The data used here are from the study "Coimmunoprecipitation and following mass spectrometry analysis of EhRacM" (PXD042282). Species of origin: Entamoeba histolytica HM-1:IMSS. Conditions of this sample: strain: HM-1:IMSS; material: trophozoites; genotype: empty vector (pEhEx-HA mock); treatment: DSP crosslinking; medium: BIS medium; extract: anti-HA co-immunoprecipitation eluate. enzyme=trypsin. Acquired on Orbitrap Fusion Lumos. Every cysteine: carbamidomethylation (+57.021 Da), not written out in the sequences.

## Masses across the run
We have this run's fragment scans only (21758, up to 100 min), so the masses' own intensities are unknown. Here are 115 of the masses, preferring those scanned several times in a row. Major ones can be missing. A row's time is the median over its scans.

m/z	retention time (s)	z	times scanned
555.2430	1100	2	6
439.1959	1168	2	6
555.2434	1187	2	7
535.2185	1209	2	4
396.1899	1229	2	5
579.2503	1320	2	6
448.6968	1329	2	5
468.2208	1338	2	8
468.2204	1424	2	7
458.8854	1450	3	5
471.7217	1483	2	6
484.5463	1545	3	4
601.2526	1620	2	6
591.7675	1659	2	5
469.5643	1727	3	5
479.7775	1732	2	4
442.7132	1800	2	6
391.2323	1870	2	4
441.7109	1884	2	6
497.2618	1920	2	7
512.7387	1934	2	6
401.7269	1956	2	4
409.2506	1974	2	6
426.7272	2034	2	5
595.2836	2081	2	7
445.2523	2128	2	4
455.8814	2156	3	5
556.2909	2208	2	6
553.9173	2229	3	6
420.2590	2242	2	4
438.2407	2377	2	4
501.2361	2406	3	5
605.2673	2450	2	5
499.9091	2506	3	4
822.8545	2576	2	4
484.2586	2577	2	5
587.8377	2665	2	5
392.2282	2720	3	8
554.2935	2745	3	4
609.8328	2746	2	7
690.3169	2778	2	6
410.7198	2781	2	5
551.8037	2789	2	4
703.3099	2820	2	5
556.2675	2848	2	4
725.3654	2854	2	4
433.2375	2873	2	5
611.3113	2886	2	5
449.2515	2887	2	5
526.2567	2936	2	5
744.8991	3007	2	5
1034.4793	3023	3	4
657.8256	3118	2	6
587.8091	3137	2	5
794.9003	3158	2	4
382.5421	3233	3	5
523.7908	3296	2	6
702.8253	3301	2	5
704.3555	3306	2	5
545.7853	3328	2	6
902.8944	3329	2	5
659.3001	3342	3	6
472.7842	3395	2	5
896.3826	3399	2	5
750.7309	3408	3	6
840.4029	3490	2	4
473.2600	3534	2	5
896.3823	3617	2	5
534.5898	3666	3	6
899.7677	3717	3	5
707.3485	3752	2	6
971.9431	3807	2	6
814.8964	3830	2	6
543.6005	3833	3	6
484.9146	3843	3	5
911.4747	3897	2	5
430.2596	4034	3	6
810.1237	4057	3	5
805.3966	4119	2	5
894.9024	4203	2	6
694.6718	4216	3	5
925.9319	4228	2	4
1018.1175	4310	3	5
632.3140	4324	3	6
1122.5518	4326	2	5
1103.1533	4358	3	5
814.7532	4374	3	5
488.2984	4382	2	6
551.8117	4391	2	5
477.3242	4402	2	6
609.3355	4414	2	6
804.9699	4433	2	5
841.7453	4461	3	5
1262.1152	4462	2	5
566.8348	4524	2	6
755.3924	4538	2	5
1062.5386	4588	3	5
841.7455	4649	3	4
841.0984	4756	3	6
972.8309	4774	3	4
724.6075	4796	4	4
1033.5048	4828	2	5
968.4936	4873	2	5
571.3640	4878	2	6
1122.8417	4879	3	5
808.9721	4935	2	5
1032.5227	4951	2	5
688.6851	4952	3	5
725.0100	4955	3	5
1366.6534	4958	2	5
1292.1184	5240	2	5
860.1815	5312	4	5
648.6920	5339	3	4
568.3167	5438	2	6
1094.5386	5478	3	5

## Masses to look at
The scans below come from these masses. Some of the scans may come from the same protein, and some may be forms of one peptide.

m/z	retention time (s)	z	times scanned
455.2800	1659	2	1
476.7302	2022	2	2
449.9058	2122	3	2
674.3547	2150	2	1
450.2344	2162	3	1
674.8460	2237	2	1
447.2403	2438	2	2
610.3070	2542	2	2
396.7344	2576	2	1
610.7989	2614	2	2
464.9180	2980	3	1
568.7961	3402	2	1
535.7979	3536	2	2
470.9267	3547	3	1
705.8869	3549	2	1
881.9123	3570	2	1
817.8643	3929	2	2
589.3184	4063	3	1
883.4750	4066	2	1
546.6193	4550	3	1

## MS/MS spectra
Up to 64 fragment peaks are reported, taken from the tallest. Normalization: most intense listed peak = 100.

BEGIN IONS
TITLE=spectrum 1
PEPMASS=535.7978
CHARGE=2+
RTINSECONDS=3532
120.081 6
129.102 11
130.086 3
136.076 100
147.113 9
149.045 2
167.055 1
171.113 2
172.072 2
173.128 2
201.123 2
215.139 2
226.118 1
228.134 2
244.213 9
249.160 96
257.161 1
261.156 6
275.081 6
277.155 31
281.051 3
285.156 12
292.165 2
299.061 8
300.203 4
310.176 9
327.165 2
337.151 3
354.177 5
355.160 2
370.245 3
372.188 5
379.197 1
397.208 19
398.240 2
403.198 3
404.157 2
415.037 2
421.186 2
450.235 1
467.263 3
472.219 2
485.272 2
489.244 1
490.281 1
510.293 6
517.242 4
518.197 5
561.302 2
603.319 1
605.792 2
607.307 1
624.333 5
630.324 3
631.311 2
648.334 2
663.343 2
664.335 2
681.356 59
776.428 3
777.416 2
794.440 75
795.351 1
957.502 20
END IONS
Proposed peptide: LYIGNLSYK (prob. 99%)
Explained peaks:
129.10: y1-H2O+
130.09: y1-NH3+
136.08: imm Y
147.11: y1+
171.11: IG internal
172.07: GN internal
173.13: LS-CO internal
201.12: LS internal
228.13: NL internal
249.16: a2+
277.16: b2+
285.16: IGN internal
292.17: y2-H2O+
310.18: y2+
372.19: GNLS internal
379.20: y3-H2O+
397.21: y3+
398.24: IGNL internal
510.29: y4+
561.30: b5+
607.31: y5-NH3+
624.33: y5+
663.34: y6-H2O+
664.34: y6-NH3+
681.36: y6+
776.43: y7-H2O+
777.42: y7-NH3+
794.44: y7+
957.50: y8+

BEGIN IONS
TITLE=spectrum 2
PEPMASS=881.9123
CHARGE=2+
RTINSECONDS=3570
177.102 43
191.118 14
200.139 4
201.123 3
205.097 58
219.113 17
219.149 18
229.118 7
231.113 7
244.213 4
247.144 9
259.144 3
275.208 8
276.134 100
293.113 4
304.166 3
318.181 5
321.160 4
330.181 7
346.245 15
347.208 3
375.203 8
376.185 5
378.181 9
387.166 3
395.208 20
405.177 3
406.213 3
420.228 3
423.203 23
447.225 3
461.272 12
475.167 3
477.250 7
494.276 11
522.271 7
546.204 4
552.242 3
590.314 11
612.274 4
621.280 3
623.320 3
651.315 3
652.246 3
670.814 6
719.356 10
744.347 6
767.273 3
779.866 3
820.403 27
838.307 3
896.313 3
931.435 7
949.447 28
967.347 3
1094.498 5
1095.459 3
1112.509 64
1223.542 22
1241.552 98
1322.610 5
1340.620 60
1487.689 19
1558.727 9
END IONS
Proposed peptide: GFAFVEYETEEDAKK (prob. 99%)
Explained peaks:
177.10: a2+
191.12: FA-CO internal
200.14: AK internal
201.12: VE-CO internal
205.10: b2+
219.11: FA internal
219.15: FV-CO internal
229.12: VE internal
247.14: FV internal
275.21: y2+
276.13: b3+
293.11: EY internal
318.18: AFV internal
346.25: y3+
376.19: FVE internal
395.21: a4+
423.20: b4+
447.23: AFVE internal
461.27: y4+
475.17: TEED internal
494.28: a5+
522.27: b5+
590.31: y5+
612.27: y10-H2O++
621.28: y10++
623.32: a6+
651.32: b6+
670.81: y11++
719.36: y6+
744.35: y12++
779.87: y13++
820.40: y7+
931.44: y8-H2O+
949.45: y8+
1094.50: y9-H2O+
1112.51: y9+
1223.54: y10-H2O+
1241.55: y10+
1322.61: y11-H2O+
1340.62: y11+
1487.69: y12+
1558.73: y13+

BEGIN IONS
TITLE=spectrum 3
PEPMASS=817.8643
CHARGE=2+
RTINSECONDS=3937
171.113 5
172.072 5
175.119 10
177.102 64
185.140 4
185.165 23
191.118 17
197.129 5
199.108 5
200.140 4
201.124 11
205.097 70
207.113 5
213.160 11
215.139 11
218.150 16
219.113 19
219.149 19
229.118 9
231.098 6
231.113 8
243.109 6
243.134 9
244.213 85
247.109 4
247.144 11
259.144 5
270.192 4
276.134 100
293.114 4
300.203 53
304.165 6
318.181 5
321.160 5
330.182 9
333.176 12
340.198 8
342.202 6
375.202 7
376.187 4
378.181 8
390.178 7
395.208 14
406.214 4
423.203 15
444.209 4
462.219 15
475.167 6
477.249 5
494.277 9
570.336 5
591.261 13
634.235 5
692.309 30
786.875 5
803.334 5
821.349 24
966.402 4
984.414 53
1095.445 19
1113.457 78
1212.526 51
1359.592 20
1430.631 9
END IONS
Against scan 2, this peptide measures about 128.10 Da lighter. The peaks in common include scan 2's b2+, b3+ and b4+. Moved by the same mass: scan 2's y3+ to 218.15 (y2+ here), y4+ to 333.18 (y3+ here), y5+ to 462.22 (y4+ here), y6+ to 591.26 (y5+ here), y7+ to 692.31 (y6+ here).
Proposed peptide: GFAFVEYETEEDAK (prob. 99%)
Explained peaks:
177.10: a2+
191.12: FA-CO internal
200.14: y2-H2O+
201.12: y2-NH3+
205.10: b2+
218.15: y2+
219.11: FA internal
219.15: FV-CO internal
229.12: VE internal
231.10: ET internal
247.14: FV internal
276.13: b3+
293.11: EY internal
318.18: AFV internal
333.18: y3+
376.19: FVE internal
395.21: a4+
423.20: b4+
444.21: y4-H2O+
462.22: y4+
475.17: TEED internal
591.26: y5+
692.31: y6+
803.33: y7-H2O+
821.35: y7+
966.40: y8-H2O+
984.41: y8+
1095.45: y9-H2O+
1113.46: y9+
1212.53: y10+
1359.59: y11+
1430.63: y12+

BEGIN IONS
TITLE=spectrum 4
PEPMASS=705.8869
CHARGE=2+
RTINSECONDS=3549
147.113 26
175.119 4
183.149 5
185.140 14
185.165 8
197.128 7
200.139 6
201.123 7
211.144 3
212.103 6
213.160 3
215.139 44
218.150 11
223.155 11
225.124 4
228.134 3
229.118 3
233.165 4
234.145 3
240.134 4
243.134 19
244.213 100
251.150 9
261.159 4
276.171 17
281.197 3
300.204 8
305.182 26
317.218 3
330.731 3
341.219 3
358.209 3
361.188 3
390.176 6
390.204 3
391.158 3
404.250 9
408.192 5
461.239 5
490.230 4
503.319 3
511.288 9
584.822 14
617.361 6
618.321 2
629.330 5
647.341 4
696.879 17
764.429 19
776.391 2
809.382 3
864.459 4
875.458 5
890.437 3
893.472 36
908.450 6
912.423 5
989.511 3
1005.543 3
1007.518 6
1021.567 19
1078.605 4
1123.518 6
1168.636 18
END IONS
Proposed peptide: EIFKEFNVVSAK (prob. 99%)
Explained peaks:
147.11: y1+
200.14: y2-H2O+
201.12: y2-NH3+
215.14: a2+
218.15: y2+
225.12: b2-H2O+
233.17: IF-CO internal
243.13: b2+
261.16: IF internal
276.17: FK internal
305.18: y3+
361.19: FNV internal
390.20: b3+
391.16: EFN internal
404.25: y4+
490.23: EFNV internal
503.32: y5+
511.29: y9++
584.82: y10++
617.36: y6+
629.33: b5-H2O+
647.34: b5+
696.88: precursor-H2O++
764.43: y7+
776.39: b6-H2O+
875.46: y8-H2O+
890.44: b7-H2O+
893.47: y8+
908.45: b7+
989.51: b8-H2O+
1007.52: b8+
1021.57: y9+
1168.64: y10+

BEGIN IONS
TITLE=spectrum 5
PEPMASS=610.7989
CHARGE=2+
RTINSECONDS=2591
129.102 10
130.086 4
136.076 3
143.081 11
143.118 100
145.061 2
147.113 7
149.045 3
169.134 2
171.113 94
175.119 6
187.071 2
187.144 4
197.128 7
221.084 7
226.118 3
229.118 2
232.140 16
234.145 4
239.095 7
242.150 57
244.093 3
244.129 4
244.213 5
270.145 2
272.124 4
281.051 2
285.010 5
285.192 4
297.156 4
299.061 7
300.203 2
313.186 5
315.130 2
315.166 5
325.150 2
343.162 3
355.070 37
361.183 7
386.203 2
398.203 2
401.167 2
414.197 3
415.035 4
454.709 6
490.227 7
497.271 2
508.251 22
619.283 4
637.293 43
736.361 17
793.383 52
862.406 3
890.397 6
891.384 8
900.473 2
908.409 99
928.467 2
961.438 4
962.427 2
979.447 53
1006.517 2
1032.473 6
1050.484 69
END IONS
Proposed peptide: AVAAN(deam)GVEFEGR (prob. 99%)
Explained peaks:
143.08: AA internal
143.12: a2+
171.11: b2+
175.12: y1+
187.07: AN(deam) internal
229.12: VE internal
232.14: y2+
242.15: b3+
244.09: AN(deam)G internal
272.12: N(deam)GV internal
285.19: a4+
313.19: b4+
315.13: AAN(deam)G internal
343.16: AN(deam)GV internal
361.18: y3+
401.17: N(deam)GVE internal
454.71: y8++
490.23: y9++
508.25: y4+
619.28: y5-H2O+
637.29: y5+
736.36: y6+
793.38: y7+
890.40: y8-H2O+
891.38: y8-NH3+
908.41: y8+
961.44: y9-H2O+
962.43: y9-NH3+
979.45: y9+
1032.47: y10-H2O+
1050.48: y10+

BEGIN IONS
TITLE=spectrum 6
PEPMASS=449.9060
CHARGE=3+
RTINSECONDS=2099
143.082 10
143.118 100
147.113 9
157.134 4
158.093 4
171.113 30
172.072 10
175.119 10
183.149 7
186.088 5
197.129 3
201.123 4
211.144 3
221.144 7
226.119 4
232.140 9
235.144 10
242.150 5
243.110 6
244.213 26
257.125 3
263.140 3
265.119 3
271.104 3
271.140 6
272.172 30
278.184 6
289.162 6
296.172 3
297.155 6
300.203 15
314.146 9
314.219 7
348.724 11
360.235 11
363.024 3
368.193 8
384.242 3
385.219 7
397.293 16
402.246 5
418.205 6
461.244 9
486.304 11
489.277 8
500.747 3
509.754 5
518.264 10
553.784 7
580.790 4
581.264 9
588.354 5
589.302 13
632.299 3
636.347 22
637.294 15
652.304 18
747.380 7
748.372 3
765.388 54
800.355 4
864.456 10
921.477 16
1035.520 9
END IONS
Compared with scan 5, this peptide measures about 127.11 Da heavier. Recurring here: that scan's b2+ and b3+. Moved by the same mass, divided by the ion's charge: that scan's y8+ to 1035.52 (y9+ here), y8++ to 518.26 (y9++ here), y9++ to 553.78 (y10++ here).
Proposed peptide: AVAANGVEFEGRK (prob. 99%)
Explained peaks:
143.08: AA internal
143.12: a2+
147.11: y1+
158.09: AN-CO internal
171.11: b2+
172.07: NG internal
186.09: AN internal
242.15: b3+
243.11: ANG internal
257.13: AAN internal
271.14: NGV internal
314.15: AANG internal
360.24: y3+
461.24: y8++
489.28: y4+
509.75: y9-NH3++
518.26: y9++
553.78: y10++
580.79: y11-NH3++
589.30: y11++
636.35: y5+
747.38: y6-H2O+
765.39: y6+
864.46: y7+
921.48: y8+
1035.52: y9+

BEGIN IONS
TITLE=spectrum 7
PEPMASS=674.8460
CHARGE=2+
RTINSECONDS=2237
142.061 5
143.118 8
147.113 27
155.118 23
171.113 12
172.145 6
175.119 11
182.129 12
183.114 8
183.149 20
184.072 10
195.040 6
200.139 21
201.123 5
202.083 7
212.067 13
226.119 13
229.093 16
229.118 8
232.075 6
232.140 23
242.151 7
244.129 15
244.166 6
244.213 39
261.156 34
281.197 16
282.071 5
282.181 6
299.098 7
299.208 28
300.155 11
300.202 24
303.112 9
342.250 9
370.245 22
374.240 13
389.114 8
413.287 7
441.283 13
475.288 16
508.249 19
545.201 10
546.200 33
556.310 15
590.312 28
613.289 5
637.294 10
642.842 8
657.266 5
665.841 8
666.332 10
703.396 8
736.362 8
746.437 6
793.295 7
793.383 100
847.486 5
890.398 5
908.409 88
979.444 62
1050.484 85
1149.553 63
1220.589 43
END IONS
Against scan 5, this peptide measures about 128.09 Da heavier. The peaks in common include scan 5's y2+, y4+, y5+, y6+, y7+, y8+, y9+ and y10+. Shifted by that mass: that scan's b2+ to 299.21 (b3+ here), b3+ to 370.25 (b4+ here), b4+ to 441.28 (b5+ here).
Proposed peptide: KAVAAN(deam)GVEFEGR (prob. 99%)
Explained peaks:
143.12: AV-CO internal
171.11: AV internal
172.15: a2+
175.12: y1+
182.13: b2-H2O+
183.11: b2-NH3+
200.14: b2+
201.12: VE-CO internal
229.12: VE internal
232.14: y2+
242.15: AVA internal
281.20: b3-H2O+
282.18: b3-NH3+
299.21: b3+
342.25: a4+
370.25: b4+
413.29: a5+
441.28: b5+
508.25: y4+
556.31: b6+
637.29: y5+
665.84: precursor-H2O++
666.33: precursor-NH3++
736.36: y6+
793.38: y7+
890.40: y8-H2O+
908.41: y8+
979.44: y9+
1050.48: y10+
1149.55: y11+
1220.59: y12+

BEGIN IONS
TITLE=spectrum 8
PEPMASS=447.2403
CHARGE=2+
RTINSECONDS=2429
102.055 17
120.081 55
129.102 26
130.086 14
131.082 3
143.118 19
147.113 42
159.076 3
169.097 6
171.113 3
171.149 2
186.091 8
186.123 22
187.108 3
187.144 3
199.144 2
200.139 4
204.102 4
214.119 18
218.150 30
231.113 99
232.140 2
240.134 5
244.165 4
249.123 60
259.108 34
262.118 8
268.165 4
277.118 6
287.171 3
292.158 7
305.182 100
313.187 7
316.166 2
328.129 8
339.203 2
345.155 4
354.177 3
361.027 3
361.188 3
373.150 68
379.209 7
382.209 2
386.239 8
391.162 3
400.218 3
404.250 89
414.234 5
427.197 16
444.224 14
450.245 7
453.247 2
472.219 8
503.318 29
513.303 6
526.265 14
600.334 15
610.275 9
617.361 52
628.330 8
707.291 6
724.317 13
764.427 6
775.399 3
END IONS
Against scan 4, the neutral mass is about 517.29 Da lighter. Recurring here: that scan's y1+, y2+, y3+, y4+, y5+, y6+ and y7+. Shifted by that mass: that scan's b7+ to 391.16 (b3+ here).
Proposed peptide: EFNVVSAK (prob. 99%)
Explained peaks:
102.06: a1+
120.08: imm F
129.10: y1-H2O+
130.09: y1-NH3+
131.08: SA-CO internal
147.11: y1+
159.08: SA internal
169.10: VS-H2O internal
171.15: VV-CO internal
186.12: NV-CO internal
187.11: VS internal
199.14: VV internal
200.14: y2-H2O+
214.12: NV internal
218.15: y2+
249.12: a2+
259.11: b2-H2O+
262.12: FN internal
277.12: b2+
287.17: y3-H2O+
305.18: y3+
313.19: NVV internal
361.19: FNV internal
373.15: b3-H2O+
386.24: y4-H2O+
391.16: b3+
400.22: NVVS internal
404.25: y4+
472.22: b4-H2O+
503.32: y5+
600.33: y6-NH3+
617.36: y6+
764.43: y7+
Probable second peptide in the scan: GLNCAFGR [z=2] - b2+ 171.11, y2+ 232.14, y3+ 379.21, y4+ 450.25, y5+ 610.28, y6+ 724.32

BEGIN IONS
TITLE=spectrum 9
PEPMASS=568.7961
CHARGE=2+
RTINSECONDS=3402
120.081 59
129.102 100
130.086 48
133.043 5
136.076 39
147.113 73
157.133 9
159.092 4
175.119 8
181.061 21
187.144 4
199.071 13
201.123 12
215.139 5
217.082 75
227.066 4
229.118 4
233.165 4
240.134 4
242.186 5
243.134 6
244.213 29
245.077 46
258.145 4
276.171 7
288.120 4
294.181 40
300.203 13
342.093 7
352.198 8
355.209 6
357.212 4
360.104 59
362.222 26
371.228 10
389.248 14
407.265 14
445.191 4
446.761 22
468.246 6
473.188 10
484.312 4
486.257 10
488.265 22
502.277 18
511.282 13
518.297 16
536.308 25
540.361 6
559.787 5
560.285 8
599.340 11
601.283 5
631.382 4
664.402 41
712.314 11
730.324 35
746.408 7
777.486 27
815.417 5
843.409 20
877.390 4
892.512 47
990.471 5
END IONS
Proposed peptide: DEDLKEIFK (prob. 99%)
Explained peaks:
120.08: imm F
129.10: y1-H2O+
130.09: y1-NH3+
147.11: y1+
201.12: DL-CO internal
215.14: EI-CO internal
217.08: a2+
227.07: b2-H2O+
229.12: DL internal
240.13: KE-H2O internal
242.19: LK internal
243.13: EI internal
245.08: b2+
258.15: KE internal
276.17: y2-H2O+
294.18: y2+
342.09: b3-H2O+
357.21: DLK internal
360.10: b3+
371.23: LKE internal
389.25: y6++
407.27: y3+
445.19: a4+
446.76: y7++
473.19: b4+
484.31: LKEI internal
486.26: EDLK internal
502.28: y8-H2O++
511.28: y8++
518.30: y4-H2O+
536.31: y4+
559.79: precursor-H2O++
560.29: precursor-NH3++
601.28: b5+
664.40: y5+
712.31: b6-H2O+
730.32: b6+
777.49: y6+
815.42: a7+
843.41: b7+
892.51: y7+
990.47: b8+

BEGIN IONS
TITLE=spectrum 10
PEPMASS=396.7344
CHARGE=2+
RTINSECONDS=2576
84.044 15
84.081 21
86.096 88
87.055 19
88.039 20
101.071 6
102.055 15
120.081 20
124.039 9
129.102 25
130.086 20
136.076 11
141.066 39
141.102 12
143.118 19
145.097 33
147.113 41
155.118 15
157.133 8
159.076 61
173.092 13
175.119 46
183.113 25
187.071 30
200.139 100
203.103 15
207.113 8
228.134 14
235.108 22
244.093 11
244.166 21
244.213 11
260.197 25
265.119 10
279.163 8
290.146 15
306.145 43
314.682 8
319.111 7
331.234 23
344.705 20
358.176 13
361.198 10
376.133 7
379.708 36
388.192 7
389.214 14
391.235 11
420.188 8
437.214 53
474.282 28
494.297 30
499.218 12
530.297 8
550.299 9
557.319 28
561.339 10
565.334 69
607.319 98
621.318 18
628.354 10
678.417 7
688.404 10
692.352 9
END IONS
Proposed peptide: NLAYAIK (prob. 99%)
Explained peaks:
84.08: imm K-NH3
86.10: imm L/I
87.06: a1+
129.10: y1-H2O+
130.09: y1-NH3+
136.08: imm Y
147.11: y1+
200.14: a2+
228.13: b2+
260.20: y2+
306.15: AYA internal
331.23: y3+
494.30: y4+
565.33: y5+
678.42: y6+

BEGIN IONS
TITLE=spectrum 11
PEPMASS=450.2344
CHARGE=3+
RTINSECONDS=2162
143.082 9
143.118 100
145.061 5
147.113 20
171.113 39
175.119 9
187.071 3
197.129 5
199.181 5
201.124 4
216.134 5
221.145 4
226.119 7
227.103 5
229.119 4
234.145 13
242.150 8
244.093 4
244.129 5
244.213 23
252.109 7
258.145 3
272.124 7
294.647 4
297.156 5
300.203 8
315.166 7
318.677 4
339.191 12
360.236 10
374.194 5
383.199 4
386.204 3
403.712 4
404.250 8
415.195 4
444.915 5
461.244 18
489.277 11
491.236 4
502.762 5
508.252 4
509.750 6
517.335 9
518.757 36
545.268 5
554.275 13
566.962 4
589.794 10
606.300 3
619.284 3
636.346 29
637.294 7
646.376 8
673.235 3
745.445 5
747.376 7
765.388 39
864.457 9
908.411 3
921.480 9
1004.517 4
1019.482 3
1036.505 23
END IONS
Against scan 6, this peptide measures about 0.99 Da heavier. Shared peaks include scan 6's y1+, y3+, y4+, y5+, y6+, y7+, y8+ and y8++. Moved by the same mass, divided by the ion's charge: scan 6's y9+ to 1036.51, y9++ to 518.76, y10++ to 554.28, y11++ to 589.79.
Proposed peptide: AVAAN(deam)GVEFEGRK (prob. 99%)
Explained peaks:
143.08: AA internal
143.12: a2+
147.11: y1+
171.11: b2+
187.07: AN(deam) internal
201.12: VE-CO internal
229.12: VE internal
242.15: b3+
244.09: AN(deam)G internal
272.12: N(deam)GV internal
318.68: y5++
360.24: y3+
374.19: y6-H2O++
383.20: y6++
461.24: y8++
489.28: y4+
509.75: y9-H2O++
518.76: y9++
545.27: y10-H2O++
554.28: y10++
589.79: y11++
636.35: y5+
747.38: y6-H2O+
765.39: y6+
864.46: y7+
921.48: y8+
1019.48: y9-NH3+
1036.51: y9+

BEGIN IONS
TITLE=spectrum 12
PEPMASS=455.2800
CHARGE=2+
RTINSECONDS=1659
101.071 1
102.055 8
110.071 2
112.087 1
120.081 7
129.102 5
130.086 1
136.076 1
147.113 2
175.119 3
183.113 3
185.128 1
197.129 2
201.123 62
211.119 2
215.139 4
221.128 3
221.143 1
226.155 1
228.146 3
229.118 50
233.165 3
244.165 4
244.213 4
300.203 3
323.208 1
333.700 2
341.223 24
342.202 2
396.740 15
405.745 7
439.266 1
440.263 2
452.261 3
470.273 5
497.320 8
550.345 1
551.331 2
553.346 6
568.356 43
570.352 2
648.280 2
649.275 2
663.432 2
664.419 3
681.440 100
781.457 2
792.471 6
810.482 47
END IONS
Proposed peptide: VEIARPPK (prob. 99%)
Explained peaks:
102.06: imm E
112.09: imm R-NH3
129.10: y1-H2O+
130.09: y1-NH3+
147.11: y1+
185.13: IA internal
201.12: a2+
226.16: y2-H2O+
228.15: AR internal
229.12: b2+
244.17: y2+
323.21: y3-H2O+
333.70: b6++
342.20: b3+
396.74: y7-H2O++
405.75: y7++
470.27: EIAR internal
497.32: y4+
551.33: b5-H2O+
568.36: y5+
664.42: y6-NH3+
681.44: y6+
792.47: y7-H2O+
810.48: y7+

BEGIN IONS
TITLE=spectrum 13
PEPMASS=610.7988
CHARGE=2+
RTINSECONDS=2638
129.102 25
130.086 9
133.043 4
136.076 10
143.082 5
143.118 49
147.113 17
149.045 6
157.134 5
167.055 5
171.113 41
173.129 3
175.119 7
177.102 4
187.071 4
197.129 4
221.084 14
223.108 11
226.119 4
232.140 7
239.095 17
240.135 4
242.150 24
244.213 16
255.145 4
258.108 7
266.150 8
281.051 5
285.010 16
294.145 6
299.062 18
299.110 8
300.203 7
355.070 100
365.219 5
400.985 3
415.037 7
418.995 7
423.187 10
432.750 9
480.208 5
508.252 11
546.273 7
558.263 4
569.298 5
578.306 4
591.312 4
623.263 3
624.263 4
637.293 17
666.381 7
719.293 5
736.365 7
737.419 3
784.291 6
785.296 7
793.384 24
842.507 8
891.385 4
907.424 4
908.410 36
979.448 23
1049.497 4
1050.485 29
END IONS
Same precursor as scan 5. The peaks in common include scan 5's y2+, y4+, y5+, y6+, y7+, y8+, y9+ and y10+.
Proposed peptide: AVAAN(deam)GVEFEGR (prob. 99%)
Explained peaks:
143.12: a2+
171.11: b2+
175.12: y1+
232.14: y2+
242.15: b3+
258.11: AAN(deam) internal
508.25: y4+
637.29: y5+
736.37: y6+
793.38: y7+
891.39: y8-NH3+
908.41: y8+
979.45: y9+
1050.49: y10+

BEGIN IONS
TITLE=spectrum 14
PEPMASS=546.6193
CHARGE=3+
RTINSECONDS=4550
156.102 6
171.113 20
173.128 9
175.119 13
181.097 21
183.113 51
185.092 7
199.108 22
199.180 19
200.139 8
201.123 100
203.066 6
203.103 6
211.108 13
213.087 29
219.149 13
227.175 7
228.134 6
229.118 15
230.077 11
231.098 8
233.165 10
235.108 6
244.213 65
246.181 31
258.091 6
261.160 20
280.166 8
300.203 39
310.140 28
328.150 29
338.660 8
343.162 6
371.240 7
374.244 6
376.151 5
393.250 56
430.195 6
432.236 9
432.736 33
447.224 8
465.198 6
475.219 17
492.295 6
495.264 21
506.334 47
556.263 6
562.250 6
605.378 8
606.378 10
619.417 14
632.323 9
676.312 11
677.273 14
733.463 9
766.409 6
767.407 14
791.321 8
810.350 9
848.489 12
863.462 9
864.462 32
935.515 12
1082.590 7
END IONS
Proposed peptide: EVPTEFSDNLIFVK (prob. 99%)
Explained peaks:
201.12: a2+
211.11: b2-H2O+
229.12: b2+
246.18: y2+
310.14: PTE-H2O internal
328.15: PTE internal
343.16: DNL internal
374.24: LIF internal
393.25: y3+
430.20: SDNL internal
465.20: TEFS internal
475.22: PTEF internal
506.33: y4+
556.26: b5+
562.25: PTEFS internal
619.42: y5+
677.27: PTEFSD internal
733.46: y6+
848.49: y7+
935.52: y8+
1082.59: y9+

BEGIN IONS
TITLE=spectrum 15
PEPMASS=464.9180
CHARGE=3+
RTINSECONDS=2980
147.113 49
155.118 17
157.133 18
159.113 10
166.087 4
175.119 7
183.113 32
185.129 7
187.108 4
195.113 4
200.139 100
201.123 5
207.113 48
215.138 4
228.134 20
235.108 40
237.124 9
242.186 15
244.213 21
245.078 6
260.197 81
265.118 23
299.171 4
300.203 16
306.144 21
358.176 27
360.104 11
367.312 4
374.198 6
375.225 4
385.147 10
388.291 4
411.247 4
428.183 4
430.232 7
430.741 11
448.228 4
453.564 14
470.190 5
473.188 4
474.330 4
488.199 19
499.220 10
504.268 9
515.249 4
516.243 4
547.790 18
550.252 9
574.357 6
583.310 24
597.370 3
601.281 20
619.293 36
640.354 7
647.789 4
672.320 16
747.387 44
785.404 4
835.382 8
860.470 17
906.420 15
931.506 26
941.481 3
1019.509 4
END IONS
Relative to scan 10, this peptide measures about 600.28 Da heavier. Recurring here: scan 10's b2+, y1+ and y2+. Moved by the same mass: scan 10's y3+ to 931.51 (y8+ here).
Proposed peptide: NLAYAIKDEDLK (prob. 99%)
Explained peaks:
147.11: y1+
157.13: LA-CO internal
185.13: LA internal
200.14: a2+
207.11: AY-CO internal
228.13: b2+
235.11: AY internal
242.19: y2-H2O+
245.08: DE internal
260.20: y2+
299.17: b3+
306.14: AYA internal
360.10: DED internal
374.20: y6++
375.23: y3+
430.74: y7++
473.19: DEDL internal
488.20: KDED internal
504.27: y4+
516.24: b5-NH3+
547.79: y9++
583.31: y10++
601.28: y5-H2O+
619.29: y5+
747.39: y6+
860.47: y7+
931.51: y8+

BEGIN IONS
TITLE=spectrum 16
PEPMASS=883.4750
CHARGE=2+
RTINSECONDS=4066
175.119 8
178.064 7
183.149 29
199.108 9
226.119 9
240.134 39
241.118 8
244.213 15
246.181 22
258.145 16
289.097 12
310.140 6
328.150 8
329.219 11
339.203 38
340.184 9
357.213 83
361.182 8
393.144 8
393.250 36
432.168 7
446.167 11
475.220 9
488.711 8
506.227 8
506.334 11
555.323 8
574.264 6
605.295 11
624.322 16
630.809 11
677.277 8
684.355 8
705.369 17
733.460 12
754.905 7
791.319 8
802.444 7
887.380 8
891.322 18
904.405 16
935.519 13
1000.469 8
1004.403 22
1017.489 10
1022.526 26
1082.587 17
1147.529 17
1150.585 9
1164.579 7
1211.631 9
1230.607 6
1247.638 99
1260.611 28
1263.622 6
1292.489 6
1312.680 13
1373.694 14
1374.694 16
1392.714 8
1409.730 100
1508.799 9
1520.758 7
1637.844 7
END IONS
Compared with scan 14, the neutral mass is about 128.10 Da heavier. The peaks in common include that scan's y2+, y3+, y4+, y6+, y8+ and y9+. Shifted by that mass: that scan's b2+ to 357.21 (b3+ here), b5+ to 684.36 (b6+ here).
Proposed peptide: KEVPTEFSDNLIFVK (prob. 99%)
Explained peaks:
199.11: PT internal
240.13: b2-H2O+
241.12: b2-NH3+
246.18: y2+
258.15: b2+
310.14: PTE-H2O internal
328.15: PTE internal
329.22: a3+
339.20: b3-H2O+
340.18: b3-NH3+
357.21: b3+
393.25: y3+
475.22: PTEF internal
506.33: y4+
574.26: b10++
630.81: b11++
677.28: PTEFSD internal
684.36: b6+
705.37: y12++
733.46: y6+
754.91: y13++
935.52: y8+
1082.59: y9+
1147.53: b10+
1211.63: y10+
1260.61: b11+
1312.68: y11+
1373.69: b12+
1374.69: b12+ M+1
1392.71: y12-NH3+
1409.73: y12+
1508.80: y13+
1520.76: b13+
1637.84: y14+

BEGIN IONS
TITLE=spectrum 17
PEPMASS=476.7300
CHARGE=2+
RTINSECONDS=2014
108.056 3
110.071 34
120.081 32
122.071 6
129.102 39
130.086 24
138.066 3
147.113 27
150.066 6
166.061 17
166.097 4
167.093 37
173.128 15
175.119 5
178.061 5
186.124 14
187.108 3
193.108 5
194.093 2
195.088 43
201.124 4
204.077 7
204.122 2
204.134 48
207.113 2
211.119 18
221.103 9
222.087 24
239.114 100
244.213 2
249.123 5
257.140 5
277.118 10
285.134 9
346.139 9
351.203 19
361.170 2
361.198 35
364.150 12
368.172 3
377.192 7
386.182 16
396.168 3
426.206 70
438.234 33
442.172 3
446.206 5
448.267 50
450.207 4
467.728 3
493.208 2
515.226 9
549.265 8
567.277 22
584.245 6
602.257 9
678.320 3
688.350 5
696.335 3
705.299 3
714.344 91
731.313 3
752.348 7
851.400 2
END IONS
Proposed peptide: THFESFGK (prob. 99%)
Explained peaks:
110.07: imm H
120.08: imm F
129.10: y1-H2O+
130.09: y1-NH3+
147.11: y1+
186.12: y2-H2O+
187.11: y2-NH3+
204.13: y2+
211.12: a2+
221.10: b2-H2O+
239.11: b2+
249.12: FE-CO internal
257.14: HF-CO internal
277.12: FE internal
285.13: HF internal
346.14: FES-H2O internal
351.20: y3+
364.15: FES internal
368.17: b3-H2O+
386.18: b3+
426.21: y7++
438.23: y4+
467.73: precursor-H2O++
515.23: b4+
549.27: y5-H2O+
567.28: y5+
584.25: b5-H2O+
602.26: b5+
696.34: y6-H2O+
714.34: y6+
731.31: b6-H2O+
851.40: y7+

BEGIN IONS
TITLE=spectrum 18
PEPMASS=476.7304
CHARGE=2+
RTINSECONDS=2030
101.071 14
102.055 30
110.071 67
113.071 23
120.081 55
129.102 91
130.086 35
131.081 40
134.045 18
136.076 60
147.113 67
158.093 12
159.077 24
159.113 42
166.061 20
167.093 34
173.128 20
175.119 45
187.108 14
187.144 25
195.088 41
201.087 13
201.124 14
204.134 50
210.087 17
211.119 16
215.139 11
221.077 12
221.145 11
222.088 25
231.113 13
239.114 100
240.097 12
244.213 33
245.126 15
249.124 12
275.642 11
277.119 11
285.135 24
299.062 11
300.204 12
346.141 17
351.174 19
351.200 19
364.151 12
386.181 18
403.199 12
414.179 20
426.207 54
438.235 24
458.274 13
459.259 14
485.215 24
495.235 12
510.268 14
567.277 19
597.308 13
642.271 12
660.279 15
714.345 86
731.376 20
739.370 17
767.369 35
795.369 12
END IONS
Same precursor as scan 17 and at about the same time. Shared peaks include scan 17's b3+, y1+, y2+, y3+, y4+, y5+, y6+ and y7++.
Proposed peptide: THFESFGK (prob. 99%)
Explained peaks:
102.06: imm E
110.07: imm H
120.08: imm F
129.10: y1-H2O+
130.09: y1-NH3+
147.11: y1+
187.11: y2-NH3+
204.13: y2+
211.12: a2+
239.11: b2+
346.14: FES-H2O internal
351.20: y3+
364.15: FES internal
386.18: b3+
414.18: HFE internal
426.21: y7++
438.24: y4+
567.28: y5+
714.35: y6+

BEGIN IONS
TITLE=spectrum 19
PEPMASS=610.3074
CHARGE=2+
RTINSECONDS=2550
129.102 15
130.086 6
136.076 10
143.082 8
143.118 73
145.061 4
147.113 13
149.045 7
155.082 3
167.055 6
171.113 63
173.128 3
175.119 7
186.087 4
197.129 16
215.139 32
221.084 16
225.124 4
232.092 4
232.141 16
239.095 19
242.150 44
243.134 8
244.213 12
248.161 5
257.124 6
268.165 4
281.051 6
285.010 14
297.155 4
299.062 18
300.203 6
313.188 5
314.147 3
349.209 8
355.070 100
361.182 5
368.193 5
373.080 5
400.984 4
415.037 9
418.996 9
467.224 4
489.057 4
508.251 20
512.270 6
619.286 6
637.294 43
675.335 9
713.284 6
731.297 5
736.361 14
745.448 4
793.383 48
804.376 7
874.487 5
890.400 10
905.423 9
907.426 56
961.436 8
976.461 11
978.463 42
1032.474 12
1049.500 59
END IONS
Relative to scan 13, this peptide measures about 0.98 Da lighter. The peaks in common include scan 13's b2+, b3+, y1+, y2+, y4+, y5+, y6+ and y7+. Shifted by that mass: that scan's y8+ to 907.43, y9+ to 978.46, y10+ to 1049.50.
Proposed peptide: AVAANGVEFEGR (prob. 99%)
Explained peaks:
143.08: AA internal
143.12: a2+
171.11: b2+
175.12: y1+
186.09: AN internal
232.14: y2+
242.15: b3+
257.12: AAN internal
313.19: b4+
314.15: AANG internal
361.18: y3+
467.22: b6-NH3+
508.25: y4+
619.29: y5-H2O+
637.29: y5+
736.36: y6+
793.38: y7+
890.40: y8-NH3+
907.43: y8+
961.44: y9-NH3+
978.46: y9+
1032.47: y10-NH3+
1049.50: y10+

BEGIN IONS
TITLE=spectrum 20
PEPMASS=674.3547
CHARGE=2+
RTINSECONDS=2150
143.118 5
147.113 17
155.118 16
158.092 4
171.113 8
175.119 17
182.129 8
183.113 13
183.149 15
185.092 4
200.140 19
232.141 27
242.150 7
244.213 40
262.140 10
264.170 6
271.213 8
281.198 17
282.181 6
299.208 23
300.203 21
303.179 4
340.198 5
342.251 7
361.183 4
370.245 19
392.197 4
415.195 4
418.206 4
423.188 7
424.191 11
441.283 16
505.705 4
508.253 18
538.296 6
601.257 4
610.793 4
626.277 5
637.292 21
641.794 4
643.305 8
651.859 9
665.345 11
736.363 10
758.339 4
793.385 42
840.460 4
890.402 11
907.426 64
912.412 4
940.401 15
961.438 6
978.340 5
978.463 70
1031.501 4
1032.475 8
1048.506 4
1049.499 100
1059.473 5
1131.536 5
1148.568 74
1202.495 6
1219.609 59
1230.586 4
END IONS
Compared with scan 7, this peptide measures about 0.98 Da lighter. The peaks in common include that scan's b4+, b5+, y1+, y2+, y4+, y5+, y6+ and y7+. Shifted by that mass: scan 7's y8+ to 907.43, y9+ to 978.46, y10+ to 1049.50, y11+ to 1148.57, y12+ to 1219.61.
Proposed peptide: KAVAANGVEFEGR (prob. 99%)
Explained peaks:
143.12: AV-CO internal
158.09: y1-NH3+
171.11: AV internal
175.12: y1+
182.13: b2-H2O+
183.11: b2-NH3+
200.14: b2+
232.14: y2+
242.15: AVA internal
271.21: a3+
281.20: b3-H2O+
282.18: b3-NH3+
299.21: b3+
342.25: a4+
361.18: y3+
370.25: b4+
441.28: b5+
508.25: y4+
538.30: b6-NH3+
637.29: y5+
665.35: precursor-H2O++
736.36: y6+
793.39: y7+
840.46: b9+
890.40: y8-NH3+
907.43: y8+
961.44: y9-NH3+
978.46: y9+
1032.48: y10-NH3+
1049.50: y10+
1131.54: y11-NH3+
1148.57: y11+
1219.61: y12+

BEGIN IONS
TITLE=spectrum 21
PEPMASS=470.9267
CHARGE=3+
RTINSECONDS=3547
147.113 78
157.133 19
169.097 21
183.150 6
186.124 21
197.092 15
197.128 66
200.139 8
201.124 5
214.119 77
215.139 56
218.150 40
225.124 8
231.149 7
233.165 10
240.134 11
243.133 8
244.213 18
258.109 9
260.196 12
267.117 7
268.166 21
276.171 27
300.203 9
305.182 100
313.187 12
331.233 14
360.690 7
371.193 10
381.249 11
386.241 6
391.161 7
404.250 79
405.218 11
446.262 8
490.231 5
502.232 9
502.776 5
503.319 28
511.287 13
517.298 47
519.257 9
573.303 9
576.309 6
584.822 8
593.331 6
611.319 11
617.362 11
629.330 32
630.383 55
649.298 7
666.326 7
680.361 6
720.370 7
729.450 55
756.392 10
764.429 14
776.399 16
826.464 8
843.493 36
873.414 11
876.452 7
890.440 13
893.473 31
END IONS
Same neutral mass as scan 4, at another charge and at about the same time. Shared peaks include scan 4's y3+, y4+, y5+, y6+, y7+, y8+, y9++ and y10++.
Proposed peptide: EIFKEFNVVSAK (prob. 99%)
Explained peaks:
147.11: y1+
200.14: y2-H2O+
201.12: y2-NH3+
215.14: a2+
218.15: y2+
225.12: b2-H2O+
243.13: b2+
276.17: FK internal
305.18: y3+
386.24: y4-H2O+
391.16: EFN internal
404.25: y4+
490.23: EFNV internal
502.78: y9-NH3++
503.32: y5+
511.29: y9++
519.26: KEFN internal
576.31: y10-NH3++
584.82: y10++
617.36: y6+
629.33: b5-H2O+
764.43: y7+
776.40: b6-H2O+
876.45: y8-NH3+
890.44: b7-H2O+
893.47: y8+
Probable second peptide in the scan: VNVLADALK [z=2] - b2+ 214.12, y2+ 260.20, b3+ 313.19, y3+ 331.23, y4+ 446.26, y5+ 517.30, y6+ 630.38, y7+ 729.45, y8+ 843.49

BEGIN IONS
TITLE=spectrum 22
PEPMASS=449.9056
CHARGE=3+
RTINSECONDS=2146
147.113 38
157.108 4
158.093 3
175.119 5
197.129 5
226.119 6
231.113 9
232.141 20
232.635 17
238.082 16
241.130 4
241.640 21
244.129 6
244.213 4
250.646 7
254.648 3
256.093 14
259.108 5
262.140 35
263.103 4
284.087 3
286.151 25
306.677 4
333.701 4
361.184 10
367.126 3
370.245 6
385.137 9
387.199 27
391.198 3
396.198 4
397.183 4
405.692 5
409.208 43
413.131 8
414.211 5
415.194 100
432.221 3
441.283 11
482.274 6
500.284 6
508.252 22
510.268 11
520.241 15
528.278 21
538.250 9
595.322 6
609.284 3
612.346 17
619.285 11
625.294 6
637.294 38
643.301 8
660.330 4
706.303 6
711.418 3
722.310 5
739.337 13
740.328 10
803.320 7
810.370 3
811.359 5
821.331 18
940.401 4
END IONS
Same neutral mass as scan 20, at another charge and at about the same time. Recurring here: scan 20's b4+, b5+, y1+, y2+, y3+, y4+ and y5+.
Proposed peptide: KAVAANGVEFEGR (prob. 99%)
Explained peaks:
157.11: y1-H2O+
158.09: y1-NH3+
175.12: y1+
232.14: y2+
306.68: b7++
361.18: y3+
370.25: b4+
441.28: b5+
508.25: y4+
595.32: b7-NH3+
612.35: b7+
619.29: y5-H2O+
637.29: y5+
711.42: b8+

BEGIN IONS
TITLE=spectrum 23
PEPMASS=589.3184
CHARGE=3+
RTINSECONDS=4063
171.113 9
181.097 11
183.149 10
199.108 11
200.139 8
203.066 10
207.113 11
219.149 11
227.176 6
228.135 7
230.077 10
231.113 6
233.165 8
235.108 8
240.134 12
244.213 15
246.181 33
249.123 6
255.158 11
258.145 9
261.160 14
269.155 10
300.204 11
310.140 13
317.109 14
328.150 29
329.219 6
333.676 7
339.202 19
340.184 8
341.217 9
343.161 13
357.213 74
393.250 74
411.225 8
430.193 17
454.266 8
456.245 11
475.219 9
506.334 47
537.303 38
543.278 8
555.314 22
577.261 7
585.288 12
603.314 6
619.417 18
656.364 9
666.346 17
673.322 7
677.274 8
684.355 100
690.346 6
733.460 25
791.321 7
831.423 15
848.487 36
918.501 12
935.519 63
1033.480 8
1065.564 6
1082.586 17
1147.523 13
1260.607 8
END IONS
The same neutral mass as scan 16, at another charge and at about the same time. Recurring here: that scan's b10+, b11+, y2+, y3+, y4+, y6+, y8+ and y9+.
Proposed peptide: KEVPTEFSDNLIFVK (prob. 99%)
Explained peaks:
171.11: PT-CO internal
181.10: PT-H2O internal
199.11: PT internal
200.14: NL-CO internal
203.07: SD internal
207.11: FS-CO internal
227.18: LI internal
228.14: NL internal
230.08: DN internal
233.17: IF-CO internal
235.11: FS internal
240.13: b2-H2O+
246.18: y2+
258.15: b2+
261.16: IF internal
269.16: b5-H2O++
310.14: PTE-H2O internal
317.11: SDN internal
328.15: PTE internal
329.22: a3+
333.68: b6-H2O++
339.20: b3-H2O+
340.18: b3-NH3+
341.22: NLI internal
343.16: DNL internal
357.21: b3+
393.25: y3+
430.19: SDNL internal
454.27: b4+
456.25: DNLI internal
475.22: PTEF internal
506.33: y4+
537.30: b5-H2O+
555.31: b5+
619.42: y5+
656.36: a6+
666.35: b6-H2O+
677.27: PTEFSD internal
684.36: b6+
733.46: y6+
831.42: b7+
848.49: y7+
918.50: y8-NH3+
935.52: y8+
1033.48: b9+
1065.56: y9-NH3+
1082.59: y9+
1147.52: b10+
1260.61: b11+

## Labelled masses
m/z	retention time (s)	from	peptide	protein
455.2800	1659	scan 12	VEIARPPK	Enhancer binding protein-2, putative (C4LV48)
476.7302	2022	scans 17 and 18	THFESFGK	Enhancer binding protein-2, putative (C4LV48)
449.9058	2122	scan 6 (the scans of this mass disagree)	AVAANGVEFEGRK	Enhancer binding protein-2, putative (C4LV48)
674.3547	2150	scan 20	KAVAANGVEFEGR	Enhancer binding protein-2, putative (C4LV48)
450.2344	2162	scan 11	AVAAN(deam)GVEFEGRK	Enhancer binding protein-2, putative (C4LV48)
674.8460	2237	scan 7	KAVAAN(deam)GVEFEGR	Enhancer binding protein-2, putative (C4LV48)
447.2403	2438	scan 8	EFNVVSAK	Enhancer binding protein-2, putative (C4LV48)
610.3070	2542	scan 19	AVAANGVEFEGR	Enhancer binding protein-2, putative (C4LV48)
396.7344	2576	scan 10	NLAYAIK	Enhancer binding protein-2, putative (C4LV48)
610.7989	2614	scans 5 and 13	AVAAN(deam)GVEFEGR	Enhancer binding protein-2, putative (C4LV48)
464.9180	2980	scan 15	NLAYAIKDEDLK	Enhancer binding protein-2, putative (C4LV48)
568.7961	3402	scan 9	DEDLKEIFK	Enhancer binding protein-2, putative (C4LV48)
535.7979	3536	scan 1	LYIGNLSYK	Enhancer binding protein-2, putative (C4LV48)
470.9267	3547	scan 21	EIFKEFNVVSAK	Enhancer binding protein-2, putative (C4LV48)
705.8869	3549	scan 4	EIFKEFNVVSAK	Enhancer binding protein-2, putative (C4LV48)
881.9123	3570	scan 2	GFAFVEYETEEDAKK	Enhancer binding protein-2, putative (C4LV48)
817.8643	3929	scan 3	GFAFVEYETEEDAK	Enhancer binding protein-2, putative (C4LV48)
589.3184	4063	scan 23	KEVPTEFSDNLIFVK	Enhancer binding protein-2, putative (C4LV48)
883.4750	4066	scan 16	KEVPTEFSDNLIFVK	Enhancer binding protein-2, putative (C4LV48)
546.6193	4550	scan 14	EVPTEFSDNLIFVK	Enhancer binding protein-2, putative (C4LV48)

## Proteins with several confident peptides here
- Scans 1, 2, 3, 4, 5, 6, 7, 8, 9, 10, 11, 12, 13, 14, 15, 16, 17, 18, 19, 20, 21, 22 and 23: 15 peptides of Enhancer binding protein-2, putative (EHI_182670, C4LV48). These scans cover residues 4-12, 20-27, 42-69, 72-79 and 128-166 of its 229 residues.